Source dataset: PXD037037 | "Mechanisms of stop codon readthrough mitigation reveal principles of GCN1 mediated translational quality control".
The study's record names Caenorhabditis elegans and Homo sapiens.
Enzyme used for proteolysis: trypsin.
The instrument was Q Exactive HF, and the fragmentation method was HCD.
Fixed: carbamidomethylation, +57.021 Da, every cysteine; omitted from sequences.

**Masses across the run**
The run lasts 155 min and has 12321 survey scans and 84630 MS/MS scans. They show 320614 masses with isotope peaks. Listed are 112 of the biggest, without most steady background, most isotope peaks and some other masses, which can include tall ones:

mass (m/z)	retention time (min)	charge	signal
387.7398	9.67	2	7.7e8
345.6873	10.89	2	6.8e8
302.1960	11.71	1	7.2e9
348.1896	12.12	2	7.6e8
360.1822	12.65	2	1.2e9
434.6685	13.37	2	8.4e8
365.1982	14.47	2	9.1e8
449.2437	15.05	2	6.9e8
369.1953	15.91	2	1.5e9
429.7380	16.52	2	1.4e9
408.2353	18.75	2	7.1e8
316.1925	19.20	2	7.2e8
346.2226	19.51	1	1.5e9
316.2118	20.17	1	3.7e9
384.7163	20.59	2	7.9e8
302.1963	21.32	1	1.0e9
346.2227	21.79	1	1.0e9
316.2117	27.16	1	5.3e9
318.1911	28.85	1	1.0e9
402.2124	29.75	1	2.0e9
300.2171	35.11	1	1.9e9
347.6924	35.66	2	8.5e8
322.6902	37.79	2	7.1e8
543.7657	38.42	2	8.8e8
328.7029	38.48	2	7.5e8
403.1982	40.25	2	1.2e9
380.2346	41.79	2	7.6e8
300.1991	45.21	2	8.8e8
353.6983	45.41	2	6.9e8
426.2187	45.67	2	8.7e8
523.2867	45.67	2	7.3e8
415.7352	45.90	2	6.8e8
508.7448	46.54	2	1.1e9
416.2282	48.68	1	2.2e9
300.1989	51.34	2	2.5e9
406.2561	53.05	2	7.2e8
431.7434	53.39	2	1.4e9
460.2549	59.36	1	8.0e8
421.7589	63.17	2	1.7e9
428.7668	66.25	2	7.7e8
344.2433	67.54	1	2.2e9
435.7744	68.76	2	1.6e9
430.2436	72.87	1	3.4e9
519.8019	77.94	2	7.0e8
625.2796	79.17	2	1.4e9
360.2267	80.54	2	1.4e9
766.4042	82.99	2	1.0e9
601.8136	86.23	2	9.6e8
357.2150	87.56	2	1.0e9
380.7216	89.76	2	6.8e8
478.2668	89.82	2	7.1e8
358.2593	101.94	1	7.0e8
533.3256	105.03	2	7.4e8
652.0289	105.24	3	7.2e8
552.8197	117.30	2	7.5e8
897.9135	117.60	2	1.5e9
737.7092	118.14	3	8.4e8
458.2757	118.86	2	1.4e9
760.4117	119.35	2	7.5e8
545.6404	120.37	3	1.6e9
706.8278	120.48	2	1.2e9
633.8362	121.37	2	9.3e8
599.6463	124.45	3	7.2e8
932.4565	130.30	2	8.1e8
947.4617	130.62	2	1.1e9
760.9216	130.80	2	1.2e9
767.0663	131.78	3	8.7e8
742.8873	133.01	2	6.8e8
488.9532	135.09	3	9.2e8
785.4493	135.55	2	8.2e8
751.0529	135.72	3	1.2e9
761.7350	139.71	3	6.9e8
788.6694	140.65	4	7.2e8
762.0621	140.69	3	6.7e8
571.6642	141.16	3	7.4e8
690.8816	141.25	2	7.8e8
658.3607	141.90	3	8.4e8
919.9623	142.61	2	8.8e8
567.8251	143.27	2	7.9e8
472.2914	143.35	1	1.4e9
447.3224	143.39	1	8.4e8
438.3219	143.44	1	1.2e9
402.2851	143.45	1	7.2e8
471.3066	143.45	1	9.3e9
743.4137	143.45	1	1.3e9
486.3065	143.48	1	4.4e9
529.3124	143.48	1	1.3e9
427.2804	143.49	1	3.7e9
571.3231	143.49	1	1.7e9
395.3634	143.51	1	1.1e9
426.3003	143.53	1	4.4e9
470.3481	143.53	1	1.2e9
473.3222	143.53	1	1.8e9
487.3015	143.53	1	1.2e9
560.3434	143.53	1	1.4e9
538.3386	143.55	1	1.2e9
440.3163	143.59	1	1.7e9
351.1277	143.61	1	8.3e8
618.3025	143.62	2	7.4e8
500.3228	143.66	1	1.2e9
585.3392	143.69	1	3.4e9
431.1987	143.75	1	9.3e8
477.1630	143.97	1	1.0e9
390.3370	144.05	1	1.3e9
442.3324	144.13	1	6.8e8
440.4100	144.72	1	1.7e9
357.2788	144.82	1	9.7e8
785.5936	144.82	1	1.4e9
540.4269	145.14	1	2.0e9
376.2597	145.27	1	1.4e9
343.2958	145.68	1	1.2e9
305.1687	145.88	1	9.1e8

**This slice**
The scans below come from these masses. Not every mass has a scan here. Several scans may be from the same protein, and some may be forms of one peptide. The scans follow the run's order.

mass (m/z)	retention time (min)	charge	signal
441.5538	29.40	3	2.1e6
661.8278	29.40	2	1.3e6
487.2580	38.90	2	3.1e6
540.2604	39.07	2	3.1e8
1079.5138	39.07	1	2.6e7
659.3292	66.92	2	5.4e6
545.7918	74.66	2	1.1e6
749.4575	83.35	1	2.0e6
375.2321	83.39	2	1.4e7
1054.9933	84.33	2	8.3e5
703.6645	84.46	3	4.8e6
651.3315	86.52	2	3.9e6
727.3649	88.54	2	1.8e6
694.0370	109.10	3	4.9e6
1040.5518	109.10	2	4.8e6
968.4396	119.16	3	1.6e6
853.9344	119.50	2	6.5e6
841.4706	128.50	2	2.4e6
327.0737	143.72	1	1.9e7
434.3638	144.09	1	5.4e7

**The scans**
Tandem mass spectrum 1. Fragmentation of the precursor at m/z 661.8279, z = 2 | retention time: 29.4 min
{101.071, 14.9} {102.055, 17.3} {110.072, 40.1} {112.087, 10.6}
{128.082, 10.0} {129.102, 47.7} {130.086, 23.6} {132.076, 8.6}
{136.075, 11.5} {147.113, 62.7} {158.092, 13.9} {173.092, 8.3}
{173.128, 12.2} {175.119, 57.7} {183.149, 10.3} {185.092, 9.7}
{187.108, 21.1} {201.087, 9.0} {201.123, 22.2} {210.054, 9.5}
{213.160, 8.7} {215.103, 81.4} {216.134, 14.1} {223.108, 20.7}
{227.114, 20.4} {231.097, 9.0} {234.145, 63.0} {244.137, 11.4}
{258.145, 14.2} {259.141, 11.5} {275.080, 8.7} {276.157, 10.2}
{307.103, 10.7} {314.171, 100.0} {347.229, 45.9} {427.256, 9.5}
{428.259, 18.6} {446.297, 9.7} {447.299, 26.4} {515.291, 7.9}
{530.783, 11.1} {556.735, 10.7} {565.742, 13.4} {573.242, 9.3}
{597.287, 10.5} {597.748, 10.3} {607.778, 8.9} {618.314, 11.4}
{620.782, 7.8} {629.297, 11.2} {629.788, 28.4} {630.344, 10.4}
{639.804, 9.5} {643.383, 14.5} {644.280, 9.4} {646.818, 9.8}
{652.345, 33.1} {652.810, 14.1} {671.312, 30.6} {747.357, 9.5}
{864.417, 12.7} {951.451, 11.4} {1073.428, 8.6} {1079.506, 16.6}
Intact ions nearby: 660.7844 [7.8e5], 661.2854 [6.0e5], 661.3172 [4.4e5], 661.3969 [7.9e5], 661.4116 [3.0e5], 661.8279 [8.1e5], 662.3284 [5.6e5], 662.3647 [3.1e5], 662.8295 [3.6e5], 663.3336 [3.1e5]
Proposed sequence: SRGASPDFTQTR
Conf.: 0.99
Source protein: DUF1525 domain-containing protein (d1054.10, Q18943)
Interpreted peaks: 101.071 (imm Q) | 112.087 (imm R-NH3) | 158.092 (y1-NH3) | 175.119 (y1) | 227.114 (b2-NH3) | 244.137 (b2) | 259.141 (y2-NH3) | 618.314 (y11 2+) | 652.345 (y5) | 652.810 (parent-H2O 2+) | 671.312 (b7) | 864.417 (y7) | 951.451 (y8) | 1079.506 (y10)

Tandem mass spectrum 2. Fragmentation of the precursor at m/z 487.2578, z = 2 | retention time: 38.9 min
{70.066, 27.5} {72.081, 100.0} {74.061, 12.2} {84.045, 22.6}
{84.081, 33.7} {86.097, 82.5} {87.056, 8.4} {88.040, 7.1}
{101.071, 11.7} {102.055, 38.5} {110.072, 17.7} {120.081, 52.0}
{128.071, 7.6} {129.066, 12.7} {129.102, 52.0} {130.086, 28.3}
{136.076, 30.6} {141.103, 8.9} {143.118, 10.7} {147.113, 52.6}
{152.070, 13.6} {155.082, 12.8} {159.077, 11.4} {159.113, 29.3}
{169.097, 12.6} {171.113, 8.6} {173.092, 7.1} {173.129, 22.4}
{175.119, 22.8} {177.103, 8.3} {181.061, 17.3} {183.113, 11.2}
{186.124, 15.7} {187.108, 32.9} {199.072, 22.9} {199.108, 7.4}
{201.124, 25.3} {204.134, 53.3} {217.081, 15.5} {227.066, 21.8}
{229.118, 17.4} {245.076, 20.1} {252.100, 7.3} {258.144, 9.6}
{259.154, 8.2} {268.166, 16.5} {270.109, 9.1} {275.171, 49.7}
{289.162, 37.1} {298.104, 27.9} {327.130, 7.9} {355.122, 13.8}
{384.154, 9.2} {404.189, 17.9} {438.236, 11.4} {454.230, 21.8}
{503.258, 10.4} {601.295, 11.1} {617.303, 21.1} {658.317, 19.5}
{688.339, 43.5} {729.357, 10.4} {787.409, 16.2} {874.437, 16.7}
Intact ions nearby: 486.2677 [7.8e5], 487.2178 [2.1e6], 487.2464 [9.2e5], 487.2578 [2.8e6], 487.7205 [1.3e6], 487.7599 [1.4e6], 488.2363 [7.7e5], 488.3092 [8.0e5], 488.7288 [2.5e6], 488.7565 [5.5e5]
Proposed sequence: VSVANVDGGR
Conf.: 0.99
Source protein: WD_REPEATS_REGION domain-containing protein (thoc-3, P91867)
Interpreted peaks: 72.081 (imm V) | 87.056 (imm N) | 88.040 (imm D) | 159.113 (a2) | 169.097 (b2-H2O) | 175.119 (y1) | 187.108 (b2) | 258.144 (int SVA) | 268.166 (b3-H2O) | 289.162 (y3) | 404.189 (y4) | 454.230 (b5-NH3) | 503.258 (y5) | 617.303 (y6) | 688.339 (y7) | 787.409 (y8) | 874.437 (y9)

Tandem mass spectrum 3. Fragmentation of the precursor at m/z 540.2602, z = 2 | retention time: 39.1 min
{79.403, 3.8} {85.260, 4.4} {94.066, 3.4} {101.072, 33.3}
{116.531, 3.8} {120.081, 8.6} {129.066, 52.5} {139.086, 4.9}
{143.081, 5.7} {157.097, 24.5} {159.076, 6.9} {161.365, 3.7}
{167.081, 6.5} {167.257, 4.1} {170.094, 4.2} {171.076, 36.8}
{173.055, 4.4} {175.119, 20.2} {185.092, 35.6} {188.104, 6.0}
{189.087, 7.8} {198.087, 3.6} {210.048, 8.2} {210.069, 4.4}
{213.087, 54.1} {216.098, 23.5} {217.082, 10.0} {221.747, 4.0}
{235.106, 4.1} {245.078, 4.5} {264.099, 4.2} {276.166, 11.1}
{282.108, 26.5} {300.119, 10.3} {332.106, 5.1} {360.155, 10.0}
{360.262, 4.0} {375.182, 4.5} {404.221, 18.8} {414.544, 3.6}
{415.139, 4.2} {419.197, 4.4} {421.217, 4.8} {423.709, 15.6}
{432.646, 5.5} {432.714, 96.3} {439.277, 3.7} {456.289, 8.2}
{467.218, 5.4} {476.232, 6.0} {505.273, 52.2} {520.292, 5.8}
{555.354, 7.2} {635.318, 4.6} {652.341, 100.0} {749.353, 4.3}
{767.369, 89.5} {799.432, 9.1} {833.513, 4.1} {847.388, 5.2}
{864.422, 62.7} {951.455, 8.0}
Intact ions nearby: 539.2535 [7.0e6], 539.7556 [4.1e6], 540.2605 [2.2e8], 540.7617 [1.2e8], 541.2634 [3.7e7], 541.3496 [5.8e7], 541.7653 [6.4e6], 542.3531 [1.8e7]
Compared with scan 1, this peptide measures about 243.14 Da lighter. The peaks in common include scan 1's y1, y5, y7 and y8.
Proposed sequence: GASPDFTQTR
Conf.: 0.99
Source protein: DUF1525 domain-containing protein (d1054.10, Q18943)
Interpreted peaks: 101.072 (a2) | 120.081 (imm F) | 129.066 (b2) | 157.097 (int SP-CO) | 159.076 (int AS) | 167.081 (int SP-H2O) | 175.119 (y1) | 185.092 (int SP) | 188.104 (a3) | 198.087 (b3-H2O) | 213.087 (int PD) | 216.098 (b3) | 276.166 (y2) | 282.108 (int SPD-H2O) | 300.119 (int SPD) | 360.155 (int PDF) | 375.182 (y6-H2O 2+) | 404.221 (y3) | 423.709 (y7-H2O 2+) | 432.714 (y7 2+) | 476.232 (y8 2+) | 505.273 (y4) | 635.318 (y5-NH3) | 652.341 (y5) | 749.353 (y6-H2O) | 767.369 (y6) | 847.388 (y7-NH3) | 864.422 (y7) | 951.455 (y8)

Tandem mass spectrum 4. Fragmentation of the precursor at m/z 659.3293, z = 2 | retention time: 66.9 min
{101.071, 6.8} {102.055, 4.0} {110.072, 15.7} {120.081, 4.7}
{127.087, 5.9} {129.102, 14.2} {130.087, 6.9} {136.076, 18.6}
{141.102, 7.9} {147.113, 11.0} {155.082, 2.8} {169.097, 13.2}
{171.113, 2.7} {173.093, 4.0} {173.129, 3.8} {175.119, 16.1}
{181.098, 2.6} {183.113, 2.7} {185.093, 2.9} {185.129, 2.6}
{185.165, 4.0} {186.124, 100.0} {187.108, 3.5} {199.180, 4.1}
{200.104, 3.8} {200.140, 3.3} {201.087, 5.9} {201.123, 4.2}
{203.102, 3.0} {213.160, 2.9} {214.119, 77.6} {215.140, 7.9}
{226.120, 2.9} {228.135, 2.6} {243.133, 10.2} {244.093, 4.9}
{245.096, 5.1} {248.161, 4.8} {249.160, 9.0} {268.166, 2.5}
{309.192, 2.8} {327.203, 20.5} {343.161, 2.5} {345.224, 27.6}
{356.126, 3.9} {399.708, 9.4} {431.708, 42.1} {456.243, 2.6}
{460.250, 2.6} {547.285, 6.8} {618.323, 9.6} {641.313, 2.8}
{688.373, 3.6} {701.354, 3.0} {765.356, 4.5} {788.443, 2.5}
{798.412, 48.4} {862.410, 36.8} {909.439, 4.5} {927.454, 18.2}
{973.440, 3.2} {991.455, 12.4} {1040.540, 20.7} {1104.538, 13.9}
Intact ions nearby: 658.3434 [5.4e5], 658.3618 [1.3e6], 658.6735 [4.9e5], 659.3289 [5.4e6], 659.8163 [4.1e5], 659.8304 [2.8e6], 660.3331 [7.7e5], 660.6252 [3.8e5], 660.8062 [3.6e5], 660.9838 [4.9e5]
Proposed sequence: NVIEPM(+15.99)ASDGLR
Conf.: 0.99
Source protein: Calcium-transporting ATPase (mca-2, O76833)
Interpreted peaks: 102.055 (imm E) | 171.113 (int GL) | 175.119 (y1) | 185.165 (int VI-CO) | 186.124 (a2) | 213.160 (int VI) | 214.119 (b2) | 215.140 (int IE-CO) | 243.133 (int IE) | 245.096 (int PM(+15.99)) | 309.192 (b3-H2O) | 327.203 (b3) | 345.224 (y3) | 399.708 (y8-CH4SO 2+) | 431.708 (y8 2+) | 456.243 (b4) | 460.250 (y4) | 547.285 (y5) | 618.323 (y6) | 701.354 (y7-CH4SO) | 765.356 (y7) | 798.412 (y8-CH4SO) | 862.410 (y8) | 927.454 (y9-CH4SO) | 991.455 (y9) | 1040.540 (y10-CH4SO) | 1104.538 (y10)

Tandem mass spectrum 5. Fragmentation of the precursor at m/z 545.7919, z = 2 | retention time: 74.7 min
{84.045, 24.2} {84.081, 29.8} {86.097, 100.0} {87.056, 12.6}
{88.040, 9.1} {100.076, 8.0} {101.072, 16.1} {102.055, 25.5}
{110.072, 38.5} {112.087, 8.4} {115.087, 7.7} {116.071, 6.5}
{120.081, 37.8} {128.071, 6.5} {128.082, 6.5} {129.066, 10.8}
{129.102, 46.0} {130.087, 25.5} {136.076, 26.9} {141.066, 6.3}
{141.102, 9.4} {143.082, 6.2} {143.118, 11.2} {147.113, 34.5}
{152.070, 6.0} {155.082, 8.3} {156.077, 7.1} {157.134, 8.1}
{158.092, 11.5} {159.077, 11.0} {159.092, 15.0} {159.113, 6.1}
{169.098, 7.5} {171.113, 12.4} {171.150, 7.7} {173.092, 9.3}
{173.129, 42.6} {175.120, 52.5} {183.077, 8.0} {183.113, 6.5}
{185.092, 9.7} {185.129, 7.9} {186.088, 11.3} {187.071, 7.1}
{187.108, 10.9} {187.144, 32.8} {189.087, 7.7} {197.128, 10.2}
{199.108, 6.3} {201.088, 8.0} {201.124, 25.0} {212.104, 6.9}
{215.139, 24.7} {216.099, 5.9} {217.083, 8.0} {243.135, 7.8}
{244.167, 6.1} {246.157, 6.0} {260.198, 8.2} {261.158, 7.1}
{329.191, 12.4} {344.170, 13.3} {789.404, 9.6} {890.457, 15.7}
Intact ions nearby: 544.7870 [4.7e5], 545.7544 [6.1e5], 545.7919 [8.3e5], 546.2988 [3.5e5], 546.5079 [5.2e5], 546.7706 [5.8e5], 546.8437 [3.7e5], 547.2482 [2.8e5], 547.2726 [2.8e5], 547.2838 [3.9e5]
Proposed sequence: SLTGESDLIR
Conf.: 0.45
Close rivals: TVSNLVSENK [0.05]
Source protein: Calcium-transporting ATPase (mca-2, O76833), if the peptide is right
Interpreted peaks (best match): 84.045 (imm E-H2O) | 86.097 (imm L/I) | 88.040 (imm D) | 102.055 (imm E) | 112.087 (imm R-NH3) | 158.092 (y1-NH3) | 173.129 (a2) | 175.120 (y1) | 183.113 (b2-H2O) | 201.124 (b2) | 789.404 (y7) | 890.457 (y8)

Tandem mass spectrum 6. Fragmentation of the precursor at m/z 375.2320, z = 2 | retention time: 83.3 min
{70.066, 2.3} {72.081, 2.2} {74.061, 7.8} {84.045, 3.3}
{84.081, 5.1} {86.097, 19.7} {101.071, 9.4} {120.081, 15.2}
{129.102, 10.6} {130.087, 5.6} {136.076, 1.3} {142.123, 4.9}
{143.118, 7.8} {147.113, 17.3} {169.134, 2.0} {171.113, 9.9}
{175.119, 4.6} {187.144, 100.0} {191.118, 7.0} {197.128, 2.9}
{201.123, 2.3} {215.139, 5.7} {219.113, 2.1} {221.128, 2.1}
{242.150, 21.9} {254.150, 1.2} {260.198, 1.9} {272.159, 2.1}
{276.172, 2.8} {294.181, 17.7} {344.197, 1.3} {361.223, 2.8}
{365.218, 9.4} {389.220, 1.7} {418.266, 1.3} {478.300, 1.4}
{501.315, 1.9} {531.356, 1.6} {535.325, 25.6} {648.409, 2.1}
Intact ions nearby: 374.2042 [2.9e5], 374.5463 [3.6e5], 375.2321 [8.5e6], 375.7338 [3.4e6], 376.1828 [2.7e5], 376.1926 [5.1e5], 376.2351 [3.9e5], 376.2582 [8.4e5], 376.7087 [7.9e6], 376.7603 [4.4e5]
Proposed sequence: TIGLAFK
Conf.: 0.99
Source protein: Calcium-transporting ATPase (mca-2, O76833)
Interpreted peaks: 74.061 (a1) | 84.081 (imm K-NH3) | 86.097 (imm L/I) | 120.081 (imm F) | 129.102 (y1-H2O) | 130.087 (y1-NH3) | 143.118 (int IG-CO) | 147.113 (y1) | 171.113 (int IG) | 187.144 (a2) | 191.118 (int AF-CO) | 197.128 (b2-H2O) | 215.139 (b2) | 219.113 (int AF) | 242.150 (int GLA) | 254.150 (b3-H2O) | 272.159 (b3) | 276.172 (y2-H2O) | 294.181 (y2) | 365.218 (y3) | 389.220 (int GLAF) | 478.300 (y4) | 535.325 (y5) | 648.409 (y6)

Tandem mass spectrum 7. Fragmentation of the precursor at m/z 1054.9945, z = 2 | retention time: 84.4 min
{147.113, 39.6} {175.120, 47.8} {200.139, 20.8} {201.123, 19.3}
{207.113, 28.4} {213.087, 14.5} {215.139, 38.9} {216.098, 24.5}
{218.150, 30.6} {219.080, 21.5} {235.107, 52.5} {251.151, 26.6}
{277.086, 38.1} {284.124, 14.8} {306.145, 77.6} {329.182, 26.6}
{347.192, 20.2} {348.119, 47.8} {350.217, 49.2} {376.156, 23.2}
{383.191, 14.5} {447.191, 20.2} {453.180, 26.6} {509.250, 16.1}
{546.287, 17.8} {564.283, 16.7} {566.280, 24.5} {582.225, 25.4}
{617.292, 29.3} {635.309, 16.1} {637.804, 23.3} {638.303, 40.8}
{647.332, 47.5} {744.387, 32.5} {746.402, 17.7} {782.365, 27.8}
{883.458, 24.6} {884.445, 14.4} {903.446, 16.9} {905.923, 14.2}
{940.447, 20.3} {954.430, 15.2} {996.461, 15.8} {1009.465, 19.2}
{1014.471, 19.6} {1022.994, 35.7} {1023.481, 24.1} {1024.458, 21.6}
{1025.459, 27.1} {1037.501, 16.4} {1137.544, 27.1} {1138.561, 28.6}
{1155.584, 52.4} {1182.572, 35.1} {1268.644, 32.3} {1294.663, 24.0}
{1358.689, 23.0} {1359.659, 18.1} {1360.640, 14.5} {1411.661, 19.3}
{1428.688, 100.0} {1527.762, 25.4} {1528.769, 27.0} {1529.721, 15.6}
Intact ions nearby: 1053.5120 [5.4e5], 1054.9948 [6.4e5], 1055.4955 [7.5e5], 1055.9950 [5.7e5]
Proposed sequence: SFAM(+15.99)EVCLTGNHVTAQEAK
Conf.: 0.99
Source protein: Probable enoyl-CoA hydratase, mitochondrial (ech-6, P34559)
Interpreted peaks: 147.113 (y1) | 200.139 (y2-H2O) | 201.123 (y2-NH3) | 207.113 (a2) | 215.139 (int LT) | 218.150 (y2) | 219.080 (int AM(+15.99)) | 235.107 (b2) | 277.086 (int M(+15.99)E) | 306.145 (b3) | 329.182 (y3-H2O) | 347.192 (y3) | 348.119 (int AM(+15.99)E) | 376.156 (int M(+15.99)EV) | 447.191 (int AM(+15.99)EV) | 453.180 (b4) | 546.287 (y5) | 582.225 (b5) | 617.292 (b6-CH4SO) | 647.332 (y6) | 746.402 (y7) | 782.365 (b14 2+) | 883.458 (y8) | 1022.994 (parent-CH4SO 2+) | 1037.501 (y10-NH3) | 1137.544 (y11-H2O) | 1138.561 (y11-NH3) | 1155.584 (y11) | 1268.644 (y12) | 1411.661 (y13-NH3) | 1428.688 (y13) | 1527.762 (y14) | 1528.769 (y14 iso1)

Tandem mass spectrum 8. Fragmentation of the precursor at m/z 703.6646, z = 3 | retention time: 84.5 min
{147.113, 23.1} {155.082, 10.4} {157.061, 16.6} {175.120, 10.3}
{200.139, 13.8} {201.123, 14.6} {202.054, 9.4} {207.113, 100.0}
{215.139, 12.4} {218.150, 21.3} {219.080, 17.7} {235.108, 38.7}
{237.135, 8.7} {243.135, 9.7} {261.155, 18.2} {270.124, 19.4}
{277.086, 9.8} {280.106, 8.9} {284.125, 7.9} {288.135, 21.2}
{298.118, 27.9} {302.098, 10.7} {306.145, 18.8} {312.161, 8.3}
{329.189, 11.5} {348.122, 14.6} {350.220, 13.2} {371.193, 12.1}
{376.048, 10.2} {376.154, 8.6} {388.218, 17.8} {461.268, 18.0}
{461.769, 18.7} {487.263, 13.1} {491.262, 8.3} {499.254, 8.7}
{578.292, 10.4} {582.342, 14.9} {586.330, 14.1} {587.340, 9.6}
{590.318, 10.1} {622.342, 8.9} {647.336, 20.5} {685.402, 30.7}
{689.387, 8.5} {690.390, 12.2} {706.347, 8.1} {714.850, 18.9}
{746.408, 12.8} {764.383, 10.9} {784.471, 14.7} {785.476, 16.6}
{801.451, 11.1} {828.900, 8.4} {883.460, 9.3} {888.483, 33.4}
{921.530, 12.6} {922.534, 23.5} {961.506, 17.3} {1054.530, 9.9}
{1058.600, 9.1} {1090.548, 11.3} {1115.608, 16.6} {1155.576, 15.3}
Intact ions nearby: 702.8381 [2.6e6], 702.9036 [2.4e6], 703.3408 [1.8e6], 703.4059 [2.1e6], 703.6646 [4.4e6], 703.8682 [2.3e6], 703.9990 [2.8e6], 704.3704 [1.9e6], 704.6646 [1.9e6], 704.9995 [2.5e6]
The same neutral mass as scan 7, at another charge and at about the same time. The peaks in common include that scan's b2, b3, y1, y2, y6, y7, y8 and y11.
Proposed sequence: SFAM(+15.99)EVCLTGNHVTAQEAK
Conf.: 0.99
Source protein: Probable enoyl-CoA hydratase, mitochondrial (ech-6, P34559)
Interpreted peaks: 147.113 (y1) | 200.139 (y2-H2O) | 201.123 (y2-NH3) | 207.113 (a2) | 218.150 (y2) | 235.108 (b2) | 288.135 (b3-H2O) | 306.145 (b3) | 348.122 (int AM(+15.99)E) | 376.154 (int M(+15.99)EV) | 499.254 (y9 2+) | 578.292 (y11 2+) | 647.336 (y6) | 714.850 (y13 2+) | 746.408 (y7) | 764.383 (y14 2+) | 828.900 (y15 2+) | 883.460 (y8) | 1054.530 (y10) | 1155.576 (y11)
Probable co-eluting peptide: LEAGIHVVVGTPGR, 2+, precursor 702.90. Ions: 175.120 (y1) | 243.135 (b2) | 371.193 (b4) | 487.263 (y5) | 586.330 (y6) | 685.402 (y7) | 784.471 (y8) | 921.530 (y9)

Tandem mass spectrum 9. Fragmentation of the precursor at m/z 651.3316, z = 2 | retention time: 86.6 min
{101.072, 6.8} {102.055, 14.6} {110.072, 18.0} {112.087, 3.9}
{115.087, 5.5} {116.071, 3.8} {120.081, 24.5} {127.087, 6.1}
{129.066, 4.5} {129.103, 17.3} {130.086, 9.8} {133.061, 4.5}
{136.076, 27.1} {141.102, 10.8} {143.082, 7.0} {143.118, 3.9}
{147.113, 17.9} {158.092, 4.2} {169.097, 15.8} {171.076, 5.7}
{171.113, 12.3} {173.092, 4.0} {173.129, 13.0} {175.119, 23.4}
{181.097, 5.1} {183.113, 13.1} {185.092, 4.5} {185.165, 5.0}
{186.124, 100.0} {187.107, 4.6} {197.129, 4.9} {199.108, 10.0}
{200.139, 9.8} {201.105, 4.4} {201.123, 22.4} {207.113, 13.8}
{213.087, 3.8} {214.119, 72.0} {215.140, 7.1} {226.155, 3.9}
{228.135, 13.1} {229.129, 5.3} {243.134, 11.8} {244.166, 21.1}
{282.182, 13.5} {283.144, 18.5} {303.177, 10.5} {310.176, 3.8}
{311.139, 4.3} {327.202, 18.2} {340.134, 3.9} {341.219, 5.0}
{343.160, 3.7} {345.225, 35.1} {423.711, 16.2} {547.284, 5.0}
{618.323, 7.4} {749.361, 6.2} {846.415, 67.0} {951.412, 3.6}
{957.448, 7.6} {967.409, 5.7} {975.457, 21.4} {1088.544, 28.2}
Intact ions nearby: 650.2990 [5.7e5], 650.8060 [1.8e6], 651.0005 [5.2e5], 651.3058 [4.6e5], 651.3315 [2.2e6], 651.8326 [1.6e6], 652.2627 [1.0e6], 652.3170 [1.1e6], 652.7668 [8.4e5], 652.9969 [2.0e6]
Relative to scan 4, the neutral mass is about 16.00 Da lighter. Shared peaks include scan 4's b2, b3, y1, y3, y5 and y6. Moved by the same mass, divided by the ion's charge: scan 4's y7 to 749.361, y8 to 846.415, y8 2+ to 423.711, y9 to 975.457, y10 to 1088.544.
Proposed sequence: NVIEPMASDGLR
Conf.: 0.99
Source protein: Calcium-transporting ATPase (mca-2, O76833)
Interpreted peaks: 102.055 (imm E) | 112.087 (imm R-NH3) | 143.118 (int GL-CO) | 158.092 (y1-NH3) | 171.113 (int GL) | 175.119 (y1) | 186.124 (a2) | 214.119 (b2) | 215.140 (int IE-CO) | 243.134 (int IE) | 310.176 (b3-NH3) | 327.202 (b3) | 345.225 (y3) | 423.711 (y8 2+) | 547.284 (y5) | 618.323 (y6) | 749.361 (y7) | 846.415 (y8) | 975.457 (y9) | 1088.544 (y10)

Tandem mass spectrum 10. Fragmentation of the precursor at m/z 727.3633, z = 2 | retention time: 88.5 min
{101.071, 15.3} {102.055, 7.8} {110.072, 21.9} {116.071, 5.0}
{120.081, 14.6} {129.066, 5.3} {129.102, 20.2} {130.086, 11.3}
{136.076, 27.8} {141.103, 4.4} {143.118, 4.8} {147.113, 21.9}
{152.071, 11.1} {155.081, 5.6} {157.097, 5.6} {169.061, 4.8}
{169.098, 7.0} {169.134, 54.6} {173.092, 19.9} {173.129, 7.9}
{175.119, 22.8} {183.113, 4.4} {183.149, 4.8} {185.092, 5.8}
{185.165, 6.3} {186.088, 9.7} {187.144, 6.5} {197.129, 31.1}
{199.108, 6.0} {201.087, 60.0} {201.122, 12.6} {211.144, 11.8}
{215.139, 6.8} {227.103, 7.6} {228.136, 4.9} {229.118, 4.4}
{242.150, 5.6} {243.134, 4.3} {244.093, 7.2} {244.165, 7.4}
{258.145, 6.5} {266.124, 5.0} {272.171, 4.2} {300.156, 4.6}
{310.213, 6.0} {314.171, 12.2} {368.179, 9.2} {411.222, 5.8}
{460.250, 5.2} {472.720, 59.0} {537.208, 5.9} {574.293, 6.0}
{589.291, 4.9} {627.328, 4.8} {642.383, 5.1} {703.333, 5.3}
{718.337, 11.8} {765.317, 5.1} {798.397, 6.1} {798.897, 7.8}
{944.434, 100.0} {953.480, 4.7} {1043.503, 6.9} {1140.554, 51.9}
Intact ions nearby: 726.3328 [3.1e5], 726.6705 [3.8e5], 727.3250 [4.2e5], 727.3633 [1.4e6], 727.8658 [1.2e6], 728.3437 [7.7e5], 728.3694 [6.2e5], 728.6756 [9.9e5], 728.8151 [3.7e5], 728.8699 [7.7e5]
Proposed sequence: AELPVPEEEEVGR
Conf.: 0.99
Source protein: Calcium-transporting ATPase (mca-2, O76833)
Interpreted peaks: 102.055 (imm E) | 129.102 (int VG-CO) | 157.097 (int VG) | 169.134 (int PV-CO) | 173.092 (a2) | 175.119 (y1) | 183.149 (int LP-CO) | 197.129 (int PV) | 199.108 (int PE-CO) | 201.087 (b2) | 201.122 (int EV-CO) | 211.144 (int LP) | 215.139 (int EL-CO) | 227.103 (int PE) | 229.118 (int EV) | 243.134 (int EL) | 310.213 (int LPV) | 314.171 (b3) | 411.222 (b4) | 460.250 (y4) | 472.720 (y8 2+) | 589.291 (y5) | 627.328 (y11 2+) | 718.337 (y6) | 944.434 (y8) | 1043.503 (y9) | 1140.554 (y10)

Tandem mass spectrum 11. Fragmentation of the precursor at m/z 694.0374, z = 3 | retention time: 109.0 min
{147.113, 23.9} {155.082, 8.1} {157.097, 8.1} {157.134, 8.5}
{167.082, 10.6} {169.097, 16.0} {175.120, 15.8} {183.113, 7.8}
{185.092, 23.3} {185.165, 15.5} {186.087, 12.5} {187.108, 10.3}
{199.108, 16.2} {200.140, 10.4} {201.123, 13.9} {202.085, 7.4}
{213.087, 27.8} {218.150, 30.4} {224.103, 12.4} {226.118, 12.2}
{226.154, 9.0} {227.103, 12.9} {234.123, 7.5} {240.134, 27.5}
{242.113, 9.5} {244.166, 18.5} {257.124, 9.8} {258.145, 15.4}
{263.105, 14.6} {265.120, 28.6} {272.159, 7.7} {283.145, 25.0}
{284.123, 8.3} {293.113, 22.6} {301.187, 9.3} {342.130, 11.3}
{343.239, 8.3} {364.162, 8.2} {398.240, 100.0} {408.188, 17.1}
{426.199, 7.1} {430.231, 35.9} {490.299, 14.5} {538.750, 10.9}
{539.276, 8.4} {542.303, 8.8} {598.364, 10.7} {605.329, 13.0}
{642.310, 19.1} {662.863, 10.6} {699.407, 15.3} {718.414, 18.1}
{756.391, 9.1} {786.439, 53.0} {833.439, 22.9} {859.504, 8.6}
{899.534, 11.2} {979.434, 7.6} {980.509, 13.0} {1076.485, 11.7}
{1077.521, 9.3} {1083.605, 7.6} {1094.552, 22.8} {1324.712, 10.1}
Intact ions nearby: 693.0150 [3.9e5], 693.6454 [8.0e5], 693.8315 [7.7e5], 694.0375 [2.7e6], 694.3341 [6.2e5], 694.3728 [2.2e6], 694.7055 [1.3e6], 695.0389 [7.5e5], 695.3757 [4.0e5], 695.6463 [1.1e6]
Proposed sequence: VSAIANAEPSGPSISTSIPGPK
Conf.: 0.99
Source protein: Probable 4-aminobutyrate aminotransferase, mitochondrial (gta-1, Q21217)
Interpreted peaks: 147.113 (y1) | 155.082 (int GP) | 157.097 (int PS-CO) | 167.082 (int PS-H2O) | 169.097 (b2-H2O) | 183.113 (int SI-H2O) | 185.092 (int PS) | 186.087 (int AN) | 187.108 (b2) | 199.108 (int EP-CO) | 201.123 (int SI) | 224.103 (int PSG-H2O) | 226.154 (y2-H2O) | 227.103 (int EP) | 240.134 (b3-H2O) | 242.113 (int PSG) | 244.166 (y2) | 257.124 (int ANA) | 258.145 (b3) | 272.159 (int SAI) | 301.187 (y3) | 398.240 (y4) | 426.199 (int PSGPS) | 539.276 (b6-NH3) | 542.303 (y11 2+) | 598.364 (y6) | 605.329 (y13-H2O 2+) | 662.863 (y14 2+) | 699.407 (y7) | 756.391 (b8) | 786.439 (y8) | 899.534 (y9) | 1077.521 (b12-NH3) | 1083.605 (y11) | 1094.552 (b12) | 1324.712 (y14)

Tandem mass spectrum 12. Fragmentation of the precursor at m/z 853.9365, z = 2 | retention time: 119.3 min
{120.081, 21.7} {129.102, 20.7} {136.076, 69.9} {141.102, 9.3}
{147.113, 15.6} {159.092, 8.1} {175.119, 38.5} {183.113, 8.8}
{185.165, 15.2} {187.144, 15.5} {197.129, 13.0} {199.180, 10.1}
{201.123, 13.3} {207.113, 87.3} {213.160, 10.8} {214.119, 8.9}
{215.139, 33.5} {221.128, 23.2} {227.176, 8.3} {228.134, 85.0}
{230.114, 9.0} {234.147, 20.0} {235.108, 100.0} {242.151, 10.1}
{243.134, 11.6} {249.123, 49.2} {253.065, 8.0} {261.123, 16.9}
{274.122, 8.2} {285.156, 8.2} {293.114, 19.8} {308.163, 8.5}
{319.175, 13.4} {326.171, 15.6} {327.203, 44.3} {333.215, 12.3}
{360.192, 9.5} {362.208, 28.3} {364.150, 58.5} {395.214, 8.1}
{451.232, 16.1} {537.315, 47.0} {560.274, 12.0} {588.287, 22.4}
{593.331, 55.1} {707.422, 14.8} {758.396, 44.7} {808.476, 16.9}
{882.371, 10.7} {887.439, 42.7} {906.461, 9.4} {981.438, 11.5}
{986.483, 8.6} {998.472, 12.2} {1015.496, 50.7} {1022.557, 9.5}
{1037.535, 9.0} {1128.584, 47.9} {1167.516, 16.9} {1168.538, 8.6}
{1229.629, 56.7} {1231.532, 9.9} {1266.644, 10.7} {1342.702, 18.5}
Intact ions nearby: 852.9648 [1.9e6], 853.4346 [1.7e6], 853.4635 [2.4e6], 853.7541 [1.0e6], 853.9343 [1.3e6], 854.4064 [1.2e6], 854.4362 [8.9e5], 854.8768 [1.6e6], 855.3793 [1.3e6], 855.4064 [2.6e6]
Proposed sequence: AYELTLQEGLHFER isolated at M+1
Conf.: 0.99
Source protein: Probable enoyl-CoA hydratase, mitochondrial (ech-6, P34559)
Interpreted peaks: 120.081 (imm F) | 136.076 (imm Y) | 175.119 (y1) | 187.144 (int LT-CO) | 197.129 (int LT-H2O) | 207.113 (a2) | 215.139 (int LT) | 235.108 (b2) | 242.151 (int LQ) | 243.134 (int EL) | 293.114 (int YE) | 364.150 (b3) | 451.232 (y3) | 560.274 (b5-H2O) | 588.287 (y4) | 758.396 (y6) | 887.439 (y7) | 998.472 (y8-NH3) | 1015.496 (y8) | 1128.584 (y9) | 1229.629 (y10) | 1342.702 (y11)

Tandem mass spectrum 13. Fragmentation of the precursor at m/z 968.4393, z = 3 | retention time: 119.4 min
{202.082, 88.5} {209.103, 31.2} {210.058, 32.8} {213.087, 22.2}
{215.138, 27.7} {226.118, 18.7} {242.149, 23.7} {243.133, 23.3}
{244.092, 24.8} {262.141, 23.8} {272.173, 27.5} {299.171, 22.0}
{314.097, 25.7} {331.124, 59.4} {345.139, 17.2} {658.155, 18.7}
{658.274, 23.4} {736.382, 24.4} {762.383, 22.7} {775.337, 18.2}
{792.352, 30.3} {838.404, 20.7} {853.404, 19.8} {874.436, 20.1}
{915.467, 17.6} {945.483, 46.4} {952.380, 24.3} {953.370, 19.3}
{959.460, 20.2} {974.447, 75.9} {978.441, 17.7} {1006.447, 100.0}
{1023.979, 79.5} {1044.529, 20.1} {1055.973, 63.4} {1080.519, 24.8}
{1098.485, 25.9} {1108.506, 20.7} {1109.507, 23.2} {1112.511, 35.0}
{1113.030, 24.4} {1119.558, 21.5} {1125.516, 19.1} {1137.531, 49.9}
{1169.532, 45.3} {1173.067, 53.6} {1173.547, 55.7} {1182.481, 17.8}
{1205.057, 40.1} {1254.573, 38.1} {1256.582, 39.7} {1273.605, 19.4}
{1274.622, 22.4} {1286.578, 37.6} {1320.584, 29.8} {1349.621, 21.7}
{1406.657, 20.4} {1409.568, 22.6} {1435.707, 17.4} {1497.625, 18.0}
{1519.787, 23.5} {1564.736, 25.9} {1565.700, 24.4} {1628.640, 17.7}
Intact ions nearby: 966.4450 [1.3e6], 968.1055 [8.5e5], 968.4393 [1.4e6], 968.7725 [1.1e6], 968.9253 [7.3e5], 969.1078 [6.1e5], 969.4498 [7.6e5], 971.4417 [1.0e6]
Proposed sequence: NREFM(+15.99)EETENMSIDNVAIEEQIDK isolated at M+3
Conf.: 0.60
Close rivals: NREFM(+15.99)EETEN(+0.98)MSIDNVAIEEQIDK isolated at M+2 [0.05]
Source protein: Nucleoporin p58/p45 (npp-4, Q9XWK3), if the peptide is right
Interpreted peaks (best match): 262.141 (y2) | 874.436 (y7) | 945.483 (y8) | 952.380 (b7) | 1182.481 (b9) | 1256.582 (y11-NH3) | 1273.605 (y11) | 1409.568 (b11-H2O)

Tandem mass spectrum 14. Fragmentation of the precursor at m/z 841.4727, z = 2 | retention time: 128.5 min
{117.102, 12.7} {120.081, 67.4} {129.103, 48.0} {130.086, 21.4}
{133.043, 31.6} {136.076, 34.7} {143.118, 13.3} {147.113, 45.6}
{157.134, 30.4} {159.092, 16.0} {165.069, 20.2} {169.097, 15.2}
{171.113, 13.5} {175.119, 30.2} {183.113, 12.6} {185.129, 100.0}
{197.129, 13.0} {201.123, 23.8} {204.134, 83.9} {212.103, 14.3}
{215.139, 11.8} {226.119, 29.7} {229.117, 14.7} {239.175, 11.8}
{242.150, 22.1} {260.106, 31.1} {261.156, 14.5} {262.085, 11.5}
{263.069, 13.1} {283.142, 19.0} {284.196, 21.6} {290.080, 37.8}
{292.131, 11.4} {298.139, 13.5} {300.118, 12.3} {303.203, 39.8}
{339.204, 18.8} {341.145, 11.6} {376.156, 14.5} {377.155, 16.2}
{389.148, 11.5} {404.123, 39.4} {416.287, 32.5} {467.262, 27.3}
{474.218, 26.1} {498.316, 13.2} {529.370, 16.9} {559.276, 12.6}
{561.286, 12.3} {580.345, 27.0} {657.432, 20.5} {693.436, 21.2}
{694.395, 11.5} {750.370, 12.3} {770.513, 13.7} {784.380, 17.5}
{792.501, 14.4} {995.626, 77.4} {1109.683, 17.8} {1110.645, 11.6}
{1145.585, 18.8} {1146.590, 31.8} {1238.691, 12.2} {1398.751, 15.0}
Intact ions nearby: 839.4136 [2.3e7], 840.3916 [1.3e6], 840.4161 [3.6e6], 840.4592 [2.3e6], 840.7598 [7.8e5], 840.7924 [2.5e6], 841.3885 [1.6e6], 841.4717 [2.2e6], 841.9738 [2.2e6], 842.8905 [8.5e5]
Proposed sequence: IAVCENPQIQILVGK
Conf.: 0.99
Source protein: DUF1525 domain-containing protein (d1054.10, Q18943)
Interpreted peaks: 129.103 (y1-H2O) | 130.086 (y1-NH3) | 133.043 (imm C(cam)) | 147.113 (y1) | 157.134 (a2) | 185.129 (b2) | 204.134 (y2) | 284.196 (b3) | 303.203 (y3) | 339.204 (int PQI) | 341.145 (int ENP) | 389.148 (int VCE) | 404.123 (int CEN) | 416.287 (y4) | 467.262 (int PQIQ) | 498.316 (y9 2+) | 529.370 (y5) | 580.345 (int PQIQI) | 657.432 (y6) | 770.513 (y7) | 995.626 (y9) | 1398.751 (y12)

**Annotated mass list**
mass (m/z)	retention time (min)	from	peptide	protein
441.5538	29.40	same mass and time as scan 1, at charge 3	SRGASPDFTQTR	DUF1525 domain-containing protein (Q18943)
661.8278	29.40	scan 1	SRGASPDFTQTR	DUF1525 domain-containing protein (Q18943)
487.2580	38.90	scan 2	VSVANVDGGR	thoc-3
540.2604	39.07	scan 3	GASPDFTQTR	DUF1525 domain-containing protein (Q18943)
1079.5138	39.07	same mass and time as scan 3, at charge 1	GASPDFTQTR	DUF1525 domain-containing protein (Q18943)
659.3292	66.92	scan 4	NVIEPM(+15.99)ASDGLR	mca-2
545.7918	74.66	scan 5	SLTGESDLIR (only a guess)	mca-2, if the peptide is right
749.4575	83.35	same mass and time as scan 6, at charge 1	TIGLAFK	mca-2
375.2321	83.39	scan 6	TIGLAFK	mca-2
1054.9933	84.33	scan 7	SFAM(+15.99)EVCLTGNHVTAQEAK	ech-6
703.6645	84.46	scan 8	SFAM(+15.99)EVCLTGNHVTAQEAK	ech-6
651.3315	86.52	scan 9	NVIEPMASDGLR	mca-2
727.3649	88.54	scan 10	AELPVPEEEEVGR	mca-2
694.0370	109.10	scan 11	VSAIANAEPSGPSISTSIPGPK	gta-1
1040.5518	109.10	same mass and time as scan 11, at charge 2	VSAIANAEPSGPSISTSIPGPK	gta-1
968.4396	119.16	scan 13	NREFM(+15.99)EETENMSIDNVAIEEQIDK isolated at M+3 (uncertain)	npp-4, if the peptide is right
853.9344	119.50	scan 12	AYELTLQEGLHFER isolated at M+1	ech-6
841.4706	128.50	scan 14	IAVCENPQIQILVGK	DUF1525 domain-containing protein (Q18943)
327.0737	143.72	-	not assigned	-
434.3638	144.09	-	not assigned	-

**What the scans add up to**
- Scans 1, 3 and 14: 3 peptides of DUF1525 domain-containing protein (d1054.10, Q18943). These scans cover residues 92-118 of its 188 residues.
- Scans 4, 6, 9 and 10: 3 peptides of Calcium-transporting ATPase (mca-2, O76833). These scans cover residues 297-309 and 585-603 of its 1158 residues. Scan 5 may belong here too.
- Scans 7, 8 and 12: 2 peptides of Probable enoyl-CoA hydratase, mitochondrial (ech-6, P34559). These scans cover residues 184-202 and 245-258 of its 288 residues.